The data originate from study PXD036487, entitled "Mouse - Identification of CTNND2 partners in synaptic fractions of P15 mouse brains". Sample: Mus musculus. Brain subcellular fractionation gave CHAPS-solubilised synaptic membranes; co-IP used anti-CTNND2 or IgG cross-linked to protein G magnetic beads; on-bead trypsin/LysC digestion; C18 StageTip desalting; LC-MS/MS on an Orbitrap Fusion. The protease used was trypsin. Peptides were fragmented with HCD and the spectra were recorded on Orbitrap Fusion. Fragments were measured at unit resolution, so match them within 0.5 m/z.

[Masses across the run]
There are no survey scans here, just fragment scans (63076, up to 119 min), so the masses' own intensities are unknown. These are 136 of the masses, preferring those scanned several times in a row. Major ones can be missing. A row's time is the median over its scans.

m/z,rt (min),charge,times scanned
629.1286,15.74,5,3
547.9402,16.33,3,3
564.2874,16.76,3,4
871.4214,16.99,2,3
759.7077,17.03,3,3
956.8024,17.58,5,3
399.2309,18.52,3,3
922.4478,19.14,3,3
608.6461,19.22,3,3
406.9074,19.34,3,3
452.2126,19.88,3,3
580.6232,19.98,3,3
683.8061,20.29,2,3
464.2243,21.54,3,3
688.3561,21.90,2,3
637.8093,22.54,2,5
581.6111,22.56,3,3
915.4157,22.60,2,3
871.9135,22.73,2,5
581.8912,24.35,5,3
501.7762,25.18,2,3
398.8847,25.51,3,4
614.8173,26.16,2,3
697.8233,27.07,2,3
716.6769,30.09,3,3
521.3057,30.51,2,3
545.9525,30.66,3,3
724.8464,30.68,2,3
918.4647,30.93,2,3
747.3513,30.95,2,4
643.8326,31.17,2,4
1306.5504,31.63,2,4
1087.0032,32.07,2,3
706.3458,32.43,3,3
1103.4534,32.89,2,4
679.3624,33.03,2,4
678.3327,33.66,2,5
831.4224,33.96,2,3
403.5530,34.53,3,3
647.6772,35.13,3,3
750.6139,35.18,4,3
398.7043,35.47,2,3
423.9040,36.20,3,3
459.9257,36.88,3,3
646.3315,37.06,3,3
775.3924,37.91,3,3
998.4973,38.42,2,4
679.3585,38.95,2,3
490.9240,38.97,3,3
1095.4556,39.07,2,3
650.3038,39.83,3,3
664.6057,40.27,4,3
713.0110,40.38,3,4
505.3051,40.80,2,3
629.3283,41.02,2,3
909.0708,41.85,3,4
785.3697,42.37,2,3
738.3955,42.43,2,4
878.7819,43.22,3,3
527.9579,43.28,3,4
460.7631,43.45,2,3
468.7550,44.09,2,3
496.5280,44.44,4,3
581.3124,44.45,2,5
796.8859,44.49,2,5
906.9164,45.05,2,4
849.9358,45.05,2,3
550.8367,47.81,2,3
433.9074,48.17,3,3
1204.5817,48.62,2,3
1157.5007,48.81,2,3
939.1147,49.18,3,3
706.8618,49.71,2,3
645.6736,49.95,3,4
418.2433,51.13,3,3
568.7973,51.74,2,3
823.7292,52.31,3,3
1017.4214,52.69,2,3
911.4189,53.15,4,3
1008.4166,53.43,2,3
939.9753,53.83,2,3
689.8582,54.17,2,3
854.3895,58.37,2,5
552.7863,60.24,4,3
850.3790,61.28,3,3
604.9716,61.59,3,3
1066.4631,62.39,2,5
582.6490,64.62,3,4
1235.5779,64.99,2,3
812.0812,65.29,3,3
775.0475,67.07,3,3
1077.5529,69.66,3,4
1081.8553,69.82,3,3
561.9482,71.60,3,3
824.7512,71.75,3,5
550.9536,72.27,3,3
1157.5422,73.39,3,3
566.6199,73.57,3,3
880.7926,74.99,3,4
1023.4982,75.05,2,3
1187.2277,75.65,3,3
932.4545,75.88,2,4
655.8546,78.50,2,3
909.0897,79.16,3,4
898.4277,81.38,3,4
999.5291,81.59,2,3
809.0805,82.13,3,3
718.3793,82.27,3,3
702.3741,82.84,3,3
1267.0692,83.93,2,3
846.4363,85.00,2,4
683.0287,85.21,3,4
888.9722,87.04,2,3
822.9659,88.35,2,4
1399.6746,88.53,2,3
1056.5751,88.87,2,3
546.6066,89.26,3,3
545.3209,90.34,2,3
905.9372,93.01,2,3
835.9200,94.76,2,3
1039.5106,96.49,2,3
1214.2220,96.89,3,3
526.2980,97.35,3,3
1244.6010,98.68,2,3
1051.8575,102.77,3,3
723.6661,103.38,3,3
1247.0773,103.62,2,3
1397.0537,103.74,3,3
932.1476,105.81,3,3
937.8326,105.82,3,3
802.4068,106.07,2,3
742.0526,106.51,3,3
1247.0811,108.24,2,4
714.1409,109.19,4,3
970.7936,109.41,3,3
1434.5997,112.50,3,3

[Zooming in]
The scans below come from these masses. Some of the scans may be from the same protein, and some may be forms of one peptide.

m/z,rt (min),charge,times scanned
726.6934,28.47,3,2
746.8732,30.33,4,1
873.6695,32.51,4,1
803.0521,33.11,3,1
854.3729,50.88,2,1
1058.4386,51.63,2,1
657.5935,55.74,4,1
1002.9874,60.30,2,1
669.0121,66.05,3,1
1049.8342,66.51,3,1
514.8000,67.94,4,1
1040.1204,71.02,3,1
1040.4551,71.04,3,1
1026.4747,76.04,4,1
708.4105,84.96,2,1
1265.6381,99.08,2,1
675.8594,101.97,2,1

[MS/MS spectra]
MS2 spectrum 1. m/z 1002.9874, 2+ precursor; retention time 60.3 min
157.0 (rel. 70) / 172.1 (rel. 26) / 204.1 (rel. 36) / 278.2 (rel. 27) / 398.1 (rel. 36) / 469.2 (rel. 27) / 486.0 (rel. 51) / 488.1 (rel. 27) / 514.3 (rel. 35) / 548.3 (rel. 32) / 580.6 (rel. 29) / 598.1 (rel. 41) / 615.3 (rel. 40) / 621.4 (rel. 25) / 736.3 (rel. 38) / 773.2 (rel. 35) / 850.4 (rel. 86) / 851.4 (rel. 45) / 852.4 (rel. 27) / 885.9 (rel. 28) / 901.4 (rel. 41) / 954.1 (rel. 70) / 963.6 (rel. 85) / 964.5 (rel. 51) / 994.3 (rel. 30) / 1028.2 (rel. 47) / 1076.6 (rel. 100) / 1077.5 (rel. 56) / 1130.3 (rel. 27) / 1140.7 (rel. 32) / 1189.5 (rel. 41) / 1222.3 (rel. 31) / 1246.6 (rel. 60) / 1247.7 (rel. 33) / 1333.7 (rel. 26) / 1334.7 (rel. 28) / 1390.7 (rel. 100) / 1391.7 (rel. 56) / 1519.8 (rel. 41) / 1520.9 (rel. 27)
Fragment annotation: 1076.6 y10 | 1390.7 y14 | 850.4 y8 | 963.6 y9 | 1246.6 y12 | 1391.7 y14 isotope | 1077.5 y10 isotope | 964.5 y9 isotope | 851.4 y8 isotope | 1519.8 y15 | 1189.5 y11 | 598.1 b6-NH3 | 615.3 b6 | 736.3 y7 | 398.1 b4-NH3 | 1247.7 y12 isotope | 548.3 y5 | 994.3 precursor-H2O++ | 469.2 b5-NH3 | 278.2 y2 | 1520.9 y15 isotope | 172.1 b2 | 1333.7 y13
Best candidate: GNENAEGSGLLLNSTGNVMK [0.99]

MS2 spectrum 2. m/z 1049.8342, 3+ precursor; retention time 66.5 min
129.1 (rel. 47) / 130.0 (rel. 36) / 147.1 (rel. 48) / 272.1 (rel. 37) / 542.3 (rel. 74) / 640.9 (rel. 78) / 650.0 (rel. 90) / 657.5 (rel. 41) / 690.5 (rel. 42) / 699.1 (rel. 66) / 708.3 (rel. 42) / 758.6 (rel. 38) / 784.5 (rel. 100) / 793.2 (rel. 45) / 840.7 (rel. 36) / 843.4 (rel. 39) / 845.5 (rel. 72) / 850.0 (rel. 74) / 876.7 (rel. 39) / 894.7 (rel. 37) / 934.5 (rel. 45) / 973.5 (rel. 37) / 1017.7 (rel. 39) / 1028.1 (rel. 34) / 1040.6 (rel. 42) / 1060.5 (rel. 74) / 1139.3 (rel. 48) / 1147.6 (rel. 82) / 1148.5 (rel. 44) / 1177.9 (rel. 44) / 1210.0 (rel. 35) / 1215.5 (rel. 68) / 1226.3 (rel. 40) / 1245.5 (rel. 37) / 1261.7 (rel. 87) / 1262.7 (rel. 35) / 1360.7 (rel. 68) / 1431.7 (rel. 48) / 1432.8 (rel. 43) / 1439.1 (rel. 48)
Fragment annotation: 1261.7 y13 | 1147.6 y12 | 1060.5 y11 | 542.3 y6 | 845.5 y9 | 1360.7 y14 | 1215.5 b12 | 147.1 y1 | 1431.7 y15 | 129.1 y1-H2O | 1148.5 y12 isotope | 1432.8 y15 isotope | 708.3 b14++ | 657.5 y7 | 843.4 b8 | 894.7 b18++ | 973.5 y10 | 1262.7 y13 isotope
Best candidate: DGENVGRDPSTSTVTSLAVNSSQGMDGGPAIK [0.90]

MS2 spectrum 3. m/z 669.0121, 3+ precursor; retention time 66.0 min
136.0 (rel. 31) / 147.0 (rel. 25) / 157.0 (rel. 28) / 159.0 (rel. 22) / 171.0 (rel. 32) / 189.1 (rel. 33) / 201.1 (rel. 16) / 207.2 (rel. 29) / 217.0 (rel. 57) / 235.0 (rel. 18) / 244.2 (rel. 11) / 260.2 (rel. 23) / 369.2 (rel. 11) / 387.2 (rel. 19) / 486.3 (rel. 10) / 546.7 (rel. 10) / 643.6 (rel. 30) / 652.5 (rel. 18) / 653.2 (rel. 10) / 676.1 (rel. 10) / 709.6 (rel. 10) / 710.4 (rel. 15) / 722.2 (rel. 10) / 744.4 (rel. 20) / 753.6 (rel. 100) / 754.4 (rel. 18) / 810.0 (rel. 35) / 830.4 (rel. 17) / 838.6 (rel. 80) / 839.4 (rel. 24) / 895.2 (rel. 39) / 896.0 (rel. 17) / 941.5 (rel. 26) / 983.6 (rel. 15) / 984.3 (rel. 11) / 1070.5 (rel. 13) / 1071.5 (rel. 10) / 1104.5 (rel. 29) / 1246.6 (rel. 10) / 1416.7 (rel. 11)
Fragment annotation: 753.6 y14++ | 838.6 y16++ | 217.0 b2 | 895.2 y17++ | 810.0 y15++ | 189.1 a2 | 147.0 y1 | 260.2 y2 | 744.4 y14-H2O++ | 387.2 b4 | 983.6 y9 | 1070.5 y10 | 369.2 b4-H2O | 1071.5 y10 isotope | 653.2 y12++ | 486.3 y4 | 1246.6 b12 | 709.6 y13++
Best candidate: TDLGISNSFSHSSGELLIK [0.99]

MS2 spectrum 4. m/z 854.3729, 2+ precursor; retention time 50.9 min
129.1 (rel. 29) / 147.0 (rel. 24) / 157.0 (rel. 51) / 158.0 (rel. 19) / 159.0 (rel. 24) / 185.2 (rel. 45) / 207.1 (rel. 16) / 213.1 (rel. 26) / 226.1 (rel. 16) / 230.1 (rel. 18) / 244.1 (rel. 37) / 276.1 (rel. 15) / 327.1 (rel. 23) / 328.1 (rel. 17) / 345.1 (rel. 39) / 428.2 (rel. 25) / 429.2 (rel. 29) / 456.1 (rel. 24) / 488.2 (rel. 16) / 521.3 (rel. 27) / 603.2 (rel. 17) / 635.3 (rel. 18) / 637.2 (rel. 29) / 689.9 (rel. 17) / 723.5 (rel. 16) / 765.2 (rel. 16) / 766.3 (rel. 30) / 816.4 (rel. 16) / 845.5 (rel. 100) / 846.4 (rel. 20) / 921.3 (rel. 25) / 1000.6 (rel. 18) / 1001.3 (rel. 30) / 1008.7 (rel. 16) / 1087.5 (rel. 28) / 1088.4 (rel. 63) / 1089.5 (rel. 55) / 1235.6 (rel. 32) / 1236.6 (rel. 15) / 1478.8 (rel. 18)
Fragment annotation: 345.1 b3 | 766.3 y7 | 129.1 y1-H2O | 1087.5 y10 | 521.3 y5 | 213.1 b2-NH3 | 147.0 y1 | 456.1 b4-NH3 | 327.1 b3-H2O | 635.3 y6 | 230.1 b2 | 1000.6 y9 | 603.2 b5-NH3 | 276.1 y2
Best candidate: QTDQFSFSMNGSTEK selected as M+1 [0.99]

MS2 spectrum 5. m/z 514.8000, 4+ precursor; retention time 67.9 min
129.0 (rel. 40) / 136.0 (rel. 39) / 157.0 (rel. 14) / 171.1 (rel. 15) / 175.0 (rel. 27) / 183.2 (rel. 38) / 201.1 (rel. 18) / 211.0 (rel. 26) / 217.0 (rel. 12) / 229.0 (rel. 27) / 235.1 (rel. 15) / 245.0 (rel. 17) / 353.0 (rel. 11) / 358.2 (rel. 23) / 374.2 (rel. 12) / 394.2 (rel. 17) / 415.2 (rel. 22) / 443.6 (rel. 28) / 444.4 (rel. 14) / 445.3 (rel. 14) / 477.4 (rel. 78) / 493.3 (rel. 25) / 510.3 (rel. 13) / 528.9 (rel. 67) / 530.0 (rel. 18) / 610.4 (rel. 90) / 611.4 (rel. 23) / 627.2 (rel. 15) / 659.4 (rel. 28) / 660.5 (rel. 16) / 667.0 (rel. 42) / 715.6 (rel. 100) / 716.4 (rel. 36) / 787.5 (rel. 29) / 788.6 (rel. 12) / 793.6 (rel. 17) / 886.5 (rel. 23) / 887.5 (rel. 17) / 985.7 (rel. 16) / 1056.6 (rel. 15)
Fragment annotation: 715.6 y12++ | 610.4 y10++ | 477.4 y12+++ | 528.9 y9++ | 667.0 y11++ | 136.0 Y immonium | 787.5 y6 | 659.4 y5 | 175.0 y1 | 229.0 b2 | 211.0 b2-H2O | 493.3 y8++ | 358.2 b3 | 886.5 y7 | 201.1 a2 | 793.6 y14++ | 394.2 y6++ | 985.7 y8 | 1056.6 y9 | 627.2 b6 | 157.0 y1-H2O | 788.6 y6 isotope | 353.0 y9+++
Best candidate: LDELGVPLYAVVKEQVKR [0.99]

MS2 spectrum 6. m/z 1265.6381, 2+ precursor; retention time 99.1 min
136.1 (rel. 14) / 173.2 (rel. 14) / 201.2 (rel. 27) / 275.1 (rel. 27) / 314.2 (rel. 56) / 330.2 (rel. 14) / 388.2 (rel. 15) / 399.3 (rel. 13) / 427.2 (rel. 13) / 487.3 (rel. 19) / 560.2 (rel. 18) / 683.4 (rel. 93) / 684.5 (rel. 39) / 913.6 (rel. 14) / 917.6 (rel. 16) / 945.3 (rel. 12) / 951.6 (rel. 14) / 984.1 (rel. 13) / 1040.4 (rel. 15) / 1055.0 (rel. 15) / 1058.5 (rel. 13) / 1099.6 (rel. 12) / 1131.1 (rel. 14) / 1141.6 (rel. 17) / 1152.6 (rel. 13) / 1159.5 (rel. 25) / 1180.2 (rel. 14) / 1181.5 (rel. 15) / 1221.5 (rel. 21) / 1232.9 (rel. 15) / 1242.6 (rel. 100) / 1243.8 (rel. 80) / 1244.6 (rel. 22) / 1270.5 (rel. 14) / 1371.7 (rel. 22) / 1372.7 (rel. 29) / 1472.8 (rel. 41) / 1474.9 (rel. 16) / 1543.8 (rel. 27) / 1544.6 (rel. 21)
Fragment annotation: 1242.6 y12 | 683.4 y7 | 1243.8 y12 isotope | 314.2 b3 | 1472.8 y14 | 684.5 y7 isotope | 275.1 y3 | 1543.8 y15 | 201.2 b2 | 1159.5 b11 | 1371.7 y13 | 1544.6 y15 isotope | 487.3 y5 | 1141.6 b11-H2O | 388.2 y4 | 1040.4 b10-H2O | 913.6 y9 | 173.2 a2 | 427.2 b4 | 1058.5 b10 | 399.3 a4
Best candidate: SILIDESTQATEPECMVPVVLGAK [0.99]

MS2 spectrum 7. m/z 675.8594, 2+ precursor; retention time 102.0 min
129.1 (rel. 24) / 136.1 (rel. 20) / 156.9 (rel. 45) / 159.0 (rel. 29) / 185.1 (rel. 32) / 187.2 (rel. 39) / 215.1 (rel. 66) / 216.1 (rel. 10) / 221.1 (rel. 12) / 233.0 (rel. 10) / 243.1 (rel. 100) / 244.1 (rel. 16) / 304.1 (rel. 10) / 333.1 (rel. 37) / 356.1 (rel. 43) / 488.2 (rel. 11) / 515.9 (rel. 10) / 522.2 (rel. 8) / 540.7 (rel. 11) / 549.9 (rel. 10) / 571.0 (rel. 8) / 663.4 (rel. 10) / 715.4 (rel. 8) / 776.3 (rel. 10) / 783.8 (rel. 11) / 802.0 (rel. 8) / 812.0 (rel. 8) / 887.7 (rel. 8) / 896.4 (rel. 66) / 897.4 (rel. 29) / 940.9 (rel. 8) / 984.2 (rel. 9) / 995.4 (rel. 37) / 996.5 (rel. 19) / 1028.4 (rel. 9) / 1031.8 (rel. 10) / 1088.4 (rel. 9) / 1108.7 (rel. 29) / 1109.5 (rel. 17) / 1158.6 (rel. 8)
Fragment annotation: 243.1 b2 | 215.1 a2 | 896.4 y7 | 356.1 b3 | 333.1 y2 | 995.4 y8 | 897.4 y7 isotope | 1108.7 y9 | 159.0 W immonium | 129.1 y1-H2O | 996.5 y8 isotope | 1109.5 y9 isotope
Best candidate: LELVGMDFIWK [0.90]

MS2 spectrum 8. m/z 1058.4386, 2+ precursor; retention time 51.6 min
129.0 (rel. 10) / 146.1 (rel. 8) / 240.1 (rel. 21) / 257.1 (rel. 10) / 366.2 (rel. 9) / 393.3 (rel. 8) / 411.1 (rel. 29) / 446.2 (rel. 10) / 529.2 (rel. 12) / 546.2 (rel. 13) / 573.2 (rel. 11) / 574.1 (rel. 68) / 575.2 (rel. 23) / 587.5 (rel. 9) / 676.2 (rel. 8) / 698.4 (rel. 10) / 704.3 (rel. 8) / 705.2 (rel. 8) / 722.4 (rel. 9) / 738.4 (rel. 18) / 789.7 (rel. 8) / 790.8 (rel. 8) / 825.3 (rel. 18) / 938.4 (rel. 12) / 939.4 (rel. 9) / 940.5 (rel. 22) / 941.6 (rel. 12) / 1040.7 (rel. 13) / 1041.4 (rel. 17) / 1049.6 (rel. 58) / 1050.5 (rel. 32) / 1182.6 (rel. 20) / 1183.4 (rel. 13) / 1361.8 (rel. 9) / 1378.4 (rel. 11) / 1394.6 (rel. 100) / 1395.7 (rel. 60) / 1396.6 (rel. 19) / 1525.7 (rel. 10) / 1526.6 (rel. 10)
Fragment annotation: 1394.6 y13 | 574.1 b5-NH3 | 1395.7 y13 isotope | 1049.6 precursor-H2O++ | 411.1 b4-NH3 | 575.2 b5-NH3 isotope | 240.1 b2-NH3 | 1182.6 y11 | 825.3 y8 | 738.4 y7 | 1183.4 y11 isotope | 938.4 y9 | 1378.4 b12 | 573.2 b5-H2O | 257.1 b2 | 1526.6 y14 isotope | 1525.7 y14 | 939.4 y9 isotope | 722.4 b6 | 705.2 b6-NH3 | 704.3 b6-H2O
Best candidate: QQGNYMPDEDLSGMNSSSR [0.90]

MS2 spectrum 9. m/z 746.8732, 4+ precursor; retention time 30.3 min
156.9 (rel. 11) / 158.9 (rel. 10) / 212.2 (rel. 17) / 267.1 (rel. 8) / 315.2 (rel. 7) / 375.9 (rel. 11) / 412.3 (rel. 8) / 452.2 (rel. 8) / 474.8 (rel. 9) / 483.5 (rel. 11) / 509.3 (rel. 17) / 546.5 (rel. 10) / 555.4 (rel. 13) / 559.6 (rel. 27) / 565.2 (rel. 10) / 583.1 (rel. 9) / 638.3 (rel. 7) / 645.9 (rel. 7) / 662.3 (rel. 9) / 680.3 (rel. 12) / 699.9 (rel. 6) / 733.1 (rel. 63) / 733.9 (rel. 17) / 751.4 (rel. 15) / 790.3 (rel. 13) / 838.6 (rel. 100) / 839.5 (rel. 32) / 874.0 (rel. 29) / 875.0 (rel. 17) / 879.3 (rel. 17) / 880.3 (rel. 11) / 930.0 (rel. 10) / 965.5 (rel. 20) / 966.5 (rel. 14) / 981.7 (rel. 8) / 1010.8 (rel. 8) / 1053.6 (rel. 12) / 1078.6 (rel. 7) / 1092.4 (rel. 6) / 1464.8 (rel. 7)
Fragment annotation: 838.6 y17++ | 733.1 y15++ | 874.0 y18++ | 559.6 y17+++ | 965.5 y10 | 509.3 y5 | 879.3 b8 | 751.4 b7 | 790.3 y16++ | 680.3 b6 | 1053.6 y22++ | 880.3 b8 isotope | 565.2 b5 | 583.1 y18+++ | 662.3 b6-H2O | 1010.8 b20++ | 452.2 b4 | 267.1 b2 | 412.3 y4 | 981.7 y20++ | 1078.6 y11 | 1464.8 y15 | 315.2 y3 | 1092.4 b11-H2O
Best candidate: EHANIDAQSGSQAPNPSTTISPGKSPPPAK [0.98]

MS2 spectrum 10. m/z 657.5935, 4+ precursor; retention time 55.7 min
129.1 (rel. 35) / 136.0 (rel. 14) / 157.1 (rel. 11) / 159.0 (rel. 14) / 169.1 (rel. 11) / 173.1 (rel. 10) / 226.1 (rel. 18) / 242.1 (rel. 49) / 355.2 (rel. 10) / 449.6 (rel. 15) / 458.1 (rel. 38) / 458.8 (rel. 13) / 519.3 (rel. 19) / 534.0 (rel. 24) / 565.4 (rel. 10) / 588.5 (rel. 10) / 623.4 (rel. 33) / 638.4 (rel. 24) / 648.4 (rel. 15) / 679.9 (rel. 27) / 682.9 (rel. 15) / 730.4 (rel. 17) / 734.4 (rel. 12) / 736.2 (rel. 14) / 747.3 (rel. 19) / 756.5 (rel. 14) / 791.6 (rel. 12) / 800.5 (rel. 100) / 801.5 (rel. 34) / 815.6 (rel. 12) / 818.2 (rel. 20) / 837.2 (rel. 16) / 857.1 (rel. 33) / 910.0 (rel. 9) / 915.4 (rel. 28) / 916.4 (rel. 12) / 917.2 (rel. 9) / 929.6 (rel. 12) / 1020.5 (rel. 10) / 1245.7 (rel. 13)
Fragment annotation: 800.5 b14++ | 242.1 b2 | 458.1 y9++ or b12+++ | 129.1 y1-H2O | 857.1 b15++ | 915.4 y9 | 534.0 b14+++ | 818.2 y8 or y15++ | 519.3 y5 | 747.3 y7 | 730.4 y7-NH3 | 916.4 y9 isotope | 791.6 b14-H2O++ | 355.2 b3 | 565.4 b10++
Best candidate: LQIPKPLSDHLQNDLPANNGNNSK [0.90]

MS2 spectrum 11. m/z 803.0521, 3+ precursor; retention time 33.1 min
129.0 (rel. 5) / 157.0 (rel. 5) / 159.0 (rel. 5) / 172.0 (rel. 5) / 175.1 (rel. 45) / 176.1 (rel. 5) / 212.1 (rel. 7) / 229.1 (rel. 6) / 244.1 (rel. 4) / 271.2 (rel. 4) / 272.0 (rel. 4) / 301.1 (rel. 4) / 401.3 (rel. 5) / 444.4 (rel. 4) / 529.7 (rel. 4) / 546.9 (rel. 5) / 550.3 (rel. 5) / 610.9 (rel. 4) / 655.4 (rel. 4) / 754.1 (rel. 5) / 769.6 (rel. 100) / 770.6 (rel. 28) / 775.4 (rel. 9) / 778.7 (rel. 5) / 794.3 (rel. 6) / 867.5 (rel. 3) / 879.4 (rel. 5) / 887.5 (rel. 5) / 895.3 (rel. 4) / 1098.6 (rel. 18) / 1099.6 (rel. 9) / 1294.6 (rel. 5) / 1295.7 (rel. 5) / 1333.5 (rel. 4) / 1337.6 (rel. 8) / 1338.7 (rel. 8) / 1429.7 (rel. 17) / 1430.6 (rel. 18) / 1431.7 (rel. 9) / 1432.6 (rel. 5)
Compared with scan 9, this peptide measures about 577.33 Da lighter. The peaks in common include scan 9's b8. Moved by the same mass, divided by the ion's charge: that scan's y15 to 887.5 (y9 here), y15++ to 444.4 (y9++ here).
Fragment annotation: 1098.6 y11 | 1099.6 y11 isotope | 879.4 b8 | 129.0 y1-H2O | 887.5 y9 | 301.1 y3 | 655.4 b13++ | 444.4 y9++ | 610.9 b12-H2O++
Best candidate: EHANIDAQSGSQAPNPSTTISPGK [0.60]

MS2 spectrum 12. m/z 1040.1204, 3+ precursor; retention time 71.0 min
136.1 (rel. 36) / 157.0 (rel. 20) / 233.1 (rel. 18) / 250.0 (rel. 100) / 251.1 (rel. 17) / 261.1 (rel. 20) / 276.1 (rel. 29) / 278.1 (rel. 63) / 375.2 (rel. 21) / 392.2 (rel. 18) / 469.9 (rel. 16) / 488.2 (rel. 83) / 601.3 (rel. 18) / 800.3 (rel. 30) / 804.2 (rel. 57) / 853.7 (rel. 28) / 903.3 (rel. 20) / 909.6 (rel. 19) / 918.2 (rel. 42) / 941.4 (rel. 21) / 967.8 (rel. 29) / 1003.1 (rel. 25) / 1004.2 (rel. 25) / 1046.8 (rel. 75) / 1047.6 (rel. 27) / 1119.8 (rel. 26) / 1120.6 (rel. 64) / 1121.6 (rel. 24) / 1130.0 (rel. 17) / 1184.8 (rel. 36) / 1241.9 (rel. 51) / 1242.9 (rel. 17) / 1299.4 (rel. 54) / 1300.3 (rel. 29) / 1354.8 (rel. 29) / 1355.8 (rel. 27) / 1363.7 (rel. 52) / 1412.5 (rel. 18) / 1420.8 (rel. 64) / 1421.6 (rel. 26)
Fragment annotation: 250.0 a2 | 488.2 y4 | 1120.6 y21++ | 1420.8 y26++ | 278.1 b2 | 136.1 Y immonium | 1184.8 y22++ | 276.1 y2 | 1047.6 y20++ | 375.2 b3-NH3 | 392.2 b3 | 601.3 y5
Best candidate: NYNQDDQFSAVEVGEEKCGSLTCLPDEK [0.90]

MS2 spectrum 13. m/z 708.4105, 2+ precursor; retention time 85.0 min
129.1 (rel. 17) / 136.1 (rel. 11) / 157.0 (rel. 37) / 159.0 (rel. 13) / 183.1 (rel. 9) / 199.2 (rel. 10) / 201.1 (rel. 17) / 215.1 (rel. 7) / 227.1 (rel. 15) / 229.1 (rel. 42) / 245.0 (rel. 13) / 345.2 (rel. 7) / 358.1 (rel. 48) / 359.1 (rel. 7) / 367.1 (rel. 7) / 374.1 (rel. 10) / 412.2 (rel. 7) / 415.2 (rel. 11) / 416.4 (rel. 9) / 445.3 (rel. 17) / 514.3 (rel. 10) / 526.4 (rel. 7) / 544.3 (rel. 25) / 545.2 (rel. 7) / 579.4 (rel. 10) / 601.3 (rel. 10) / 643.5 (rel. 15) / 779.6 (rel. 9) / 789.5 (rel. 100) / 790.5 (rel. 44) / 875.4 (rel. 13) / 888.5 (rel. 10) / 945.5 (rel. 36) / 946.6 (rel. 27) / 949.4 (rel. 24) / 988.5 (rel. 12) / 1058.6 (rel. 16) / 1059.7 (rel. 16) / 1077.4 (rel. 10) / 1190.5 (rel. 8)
Relative to scan 5, the neutral mass is about 640.36 Da lighter. Shared peaks include that scan's b2 and b3. Moved by the same mass: that scan's y8 to 345.2 (y3 here).
Fragment annotation: 789.5 y7 | 358.1 b3 | 790.5 y7 isotope | 229.1 b2 | 945.5 y9 | 946.6 y9 isotope | 445.3 y8++ | 129.1 y1-H2O | 201.1 a2 | 1058.6 y10 | 136.1 Y immonium | 888.5 y8 | 579.4 y5 | 359.1 b3 isotope | 345.2 y3
Best candidate: LDELGVPLYAVVK [0.99]

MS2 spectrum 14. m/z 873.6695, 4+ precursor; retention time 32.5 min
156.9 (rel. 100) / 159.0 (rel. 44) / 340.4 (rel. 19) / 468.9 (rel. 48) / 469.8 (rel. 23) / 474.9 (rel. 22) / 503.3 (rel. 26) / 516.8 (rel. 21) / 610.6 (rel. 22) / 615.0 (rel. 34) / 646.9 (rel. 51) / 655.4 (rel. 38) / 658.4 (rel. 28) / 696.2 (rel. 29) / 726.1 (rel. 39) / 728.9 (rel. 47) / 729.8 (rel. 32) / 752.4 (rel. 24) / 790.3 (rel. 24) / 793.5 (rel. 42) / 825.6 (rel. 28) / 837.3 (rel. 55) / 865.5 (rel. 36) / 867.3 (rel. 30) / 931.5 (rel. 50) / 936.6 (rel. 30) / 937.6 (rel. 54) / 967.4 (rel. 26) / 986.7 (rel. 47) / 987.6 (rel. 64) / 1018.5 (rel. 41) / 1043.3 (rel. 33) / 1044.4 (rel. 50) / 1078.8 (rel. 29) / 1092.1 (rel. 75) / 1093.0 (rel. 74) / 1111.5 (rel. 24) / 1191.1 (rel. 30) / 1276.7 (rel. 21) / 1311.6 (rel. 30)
Fragment annotation: no assignments
Best candidate: no reliable match

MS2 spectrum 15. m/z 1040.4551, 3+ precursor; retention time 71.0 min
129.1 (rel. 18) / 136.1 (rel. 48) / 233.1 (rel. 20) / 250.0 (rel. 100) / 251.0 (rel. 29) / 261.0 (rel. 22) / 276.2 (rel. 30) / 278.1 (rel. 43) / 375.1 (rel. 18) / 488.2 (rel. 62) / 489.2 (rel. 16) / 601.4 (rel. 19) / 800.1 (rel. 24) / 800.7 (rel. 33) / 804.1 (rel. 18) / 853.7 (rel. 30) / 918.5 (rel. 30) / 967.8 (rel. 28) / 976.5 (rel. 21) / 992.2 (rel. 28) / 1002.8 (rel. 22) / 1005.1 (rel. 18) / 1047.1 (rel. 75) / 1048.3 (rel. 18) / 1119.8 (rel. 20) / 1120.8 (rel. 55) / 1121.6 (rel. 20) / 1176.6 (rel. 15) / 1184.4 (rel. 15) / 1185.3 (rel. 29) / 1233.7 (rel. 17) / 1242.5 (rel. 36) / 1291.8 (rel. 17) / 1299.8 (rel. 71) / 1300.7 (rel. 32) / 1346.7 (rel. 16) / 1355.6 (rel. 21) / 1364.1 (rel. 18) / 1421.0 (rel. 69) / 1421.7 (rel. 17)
Fragment annotation: 250.0 a2 | 1299.8 y24++ | 488.2 y4 | 1120.8 y21++ | 136.1 Y immonium | 278.1 b2 | 1242.5 y23++ | 276.2 y2 | 918.5 y8 | 1185.3 y22++ | 261.0 b2-NH3 or b4++ | 1002.8 y27+++ | 601.4 y5 | 375.1 b3-H2O | 1364.1 y25++ | 129.1 y1-H2O | 1233.7 y23-H2O++ | 1421.7 y26++ | 489.2 y4 isotope | 1184.4 b10
Best candidate: NYN(deam)QDDQFSAVEVGEEKCGSLTCLPDEK [0.40] or NYNQDDQFSAVEVGEEKCGSLTCLPDEK selected as M+1 [0.30] or NYNQ(deam)DDQFSAVEVGEEKCGSLTCLPDEK [0.10]

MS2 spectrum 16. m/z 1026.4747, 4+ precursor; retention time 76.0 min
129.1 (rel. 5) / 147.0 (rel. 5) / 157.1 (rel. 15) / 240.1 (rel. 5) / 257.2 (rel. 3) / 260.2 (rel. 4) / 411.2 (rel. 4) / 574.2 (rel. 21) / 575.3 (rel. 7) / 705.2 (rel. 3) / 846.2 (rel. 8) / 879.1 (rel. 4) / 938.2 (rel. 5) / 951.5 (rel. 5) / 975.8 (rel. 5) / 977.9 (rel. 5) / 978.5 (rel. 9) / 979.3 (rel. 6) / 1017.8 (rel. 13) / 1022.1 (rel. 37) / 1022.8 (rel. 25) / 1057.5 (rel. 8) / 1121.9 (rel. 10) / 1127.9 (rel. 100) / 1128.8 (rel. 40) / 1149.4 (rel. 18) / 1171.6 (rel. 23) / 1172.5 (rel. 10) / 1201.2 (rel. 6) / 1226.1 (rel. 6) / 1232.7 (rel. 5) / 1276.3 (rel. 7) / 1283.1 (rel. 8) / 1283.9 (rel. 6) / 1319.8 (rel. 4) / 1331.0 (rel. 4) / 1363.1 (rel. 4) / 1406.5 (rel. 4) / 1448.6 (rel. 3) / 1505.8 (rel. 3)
Fragment annotation: 1127.9 y32+++ | 1022.1 precursor-H2O++++ | 1171.6 y33+++ | 574.2 b5-NH3 | 1149.4 b21-NH3++ | 1121.9 y32-H2O+++ or y32-NH3+++ | 846.2 y24+++ or y8 | 575.3 b5-NH3 isotope | 147.0 y1 | 975.8 y28+++ | 240.1 b2-NH3 | 411.2 b4-NH3 | 1363.1 y26++ | 1406.5 y27++ | 260.2 y2 | 1505.8 y14 | 257.2 b2 | 705.2 b6-NH3
Best candidate: QQGNYMPDEDLSGMNSSSRTDLGISNSFSHSSGELLIK selected as M+1 [0.80]

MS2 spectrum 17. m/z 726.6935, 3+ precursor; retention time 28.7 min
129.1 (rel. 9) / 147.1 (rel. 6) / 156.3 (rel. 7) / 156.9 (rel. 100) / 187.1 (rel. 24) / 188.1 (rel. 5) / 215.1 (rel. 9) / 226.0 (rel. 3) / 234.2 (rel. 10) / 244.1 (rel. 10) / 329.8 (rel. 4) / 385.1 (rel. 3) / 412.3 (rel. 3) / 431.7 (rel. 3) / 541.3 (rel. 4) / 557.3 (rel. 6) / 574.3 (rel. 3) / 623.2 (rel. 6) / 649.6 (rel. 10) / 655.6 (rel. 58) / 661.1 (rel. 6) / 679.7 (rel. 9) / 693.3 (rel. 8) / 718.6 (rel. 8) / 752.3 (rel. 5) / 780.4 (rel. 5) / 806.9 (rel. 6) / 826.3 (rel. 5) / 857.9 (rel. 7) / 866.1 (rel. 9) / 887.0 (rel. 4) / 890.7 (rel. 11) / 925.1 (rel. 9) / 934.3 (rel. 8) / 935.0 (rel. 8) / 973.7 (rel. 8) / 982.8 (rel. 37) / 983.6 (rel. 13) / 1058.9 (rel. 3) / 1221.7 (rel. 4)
Fragment annotation: 156.9 b3++ | 655.6 y17+++ | 982.8 y17++ | 187.1 a2 | 890.7 y15++ | 234.2 y2 | 925.1 y16-H2O++ | 129.1 y1-H2O | 215.1 b2 | 693.3 y18+++ | 934.3 y16++ | 661.1 y11++ | 147.1 y1 | 623.2 y16+++ | 826.3 y14++ | 1221.7 y10 | 431.7 y7++
Best candidate: TLPSKEDSVTEEKEIEESK [0.99]

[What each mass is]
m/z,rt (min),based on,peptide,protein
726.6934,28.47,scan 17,TLPSKEDSVTEEKEIEESK,Zfyve9
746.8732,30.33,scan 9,EHANIDAQSGSQAPNPSTTISPGKSPPPAK,Sirt2
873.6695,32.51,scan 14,not assigned,-
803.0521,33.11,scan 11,EHANIDAQSGSQAPNPSTTISPGK (uncertain),"Sirt2, if the peptide is right"
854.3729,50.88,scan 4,QTDQFSFSMNGSTEK selected as M+1,Zfyve9
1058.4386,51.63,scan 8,QQGNYMPDEDLSGMNSSSR,Zfyve9
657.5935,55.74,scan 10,LQIPKPLSDHLQNDLPANNGNNSK,Zfyve9
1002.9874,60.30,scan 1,GNENAEGSGLLLNSTGNVMK,Zfyve9
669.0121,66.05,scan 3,TDLGISNSFSHSSGELLIK,Zfyve9
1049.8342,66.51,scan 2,DGENVGRDPSTSTVTSLAVNSSQGMDGGPAIK,Zfyve9
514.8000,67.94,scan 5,LDELGVPLYAVVKEQVKR,Prxl2a
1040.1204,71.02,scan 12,NYNQDDQFSAVEVGEEKCGSLTCLPDEK,Zfyve9
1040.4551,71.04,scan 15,NYN(deam)QDDQFSAVEVGEEKCGSLTCLPDEK (only a guess),"Zfyve9, if the peptide is right"
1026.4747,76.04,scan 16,QQGNYMPDEDLSGMNSSSRTDLGISNSFSHSSGELLIK selected as M+1 (uncertain),"Zfyve9, if the peptide is right"
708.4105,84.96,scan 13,LDELGVPLYAVVK,Prxl2a
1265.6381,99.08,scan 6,SILIDESTQATEPECMVPVVLGAK,Upf1
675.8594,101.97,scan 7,LELVGMDFIWK,Usp24

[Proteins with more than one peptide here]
- Scans 1, 2, 3, 4, 8, 10, 12 and 17: 8 peptides of Zinc finger FYVE domain-containing protein (Zfyve9, A2A8R0). These scans cover residues 118-145, 190-204, 247-316, 467-485, 497-516 and 561-584 of its 1397 residues. Scans 15 and 16 may belong here too.
- Scans 5 and 13: 2 peptides of Peroxiredoxin-like 2A (Prxl2a, Q9CYH2). These scans cover residues 91-108 of its 218 residues.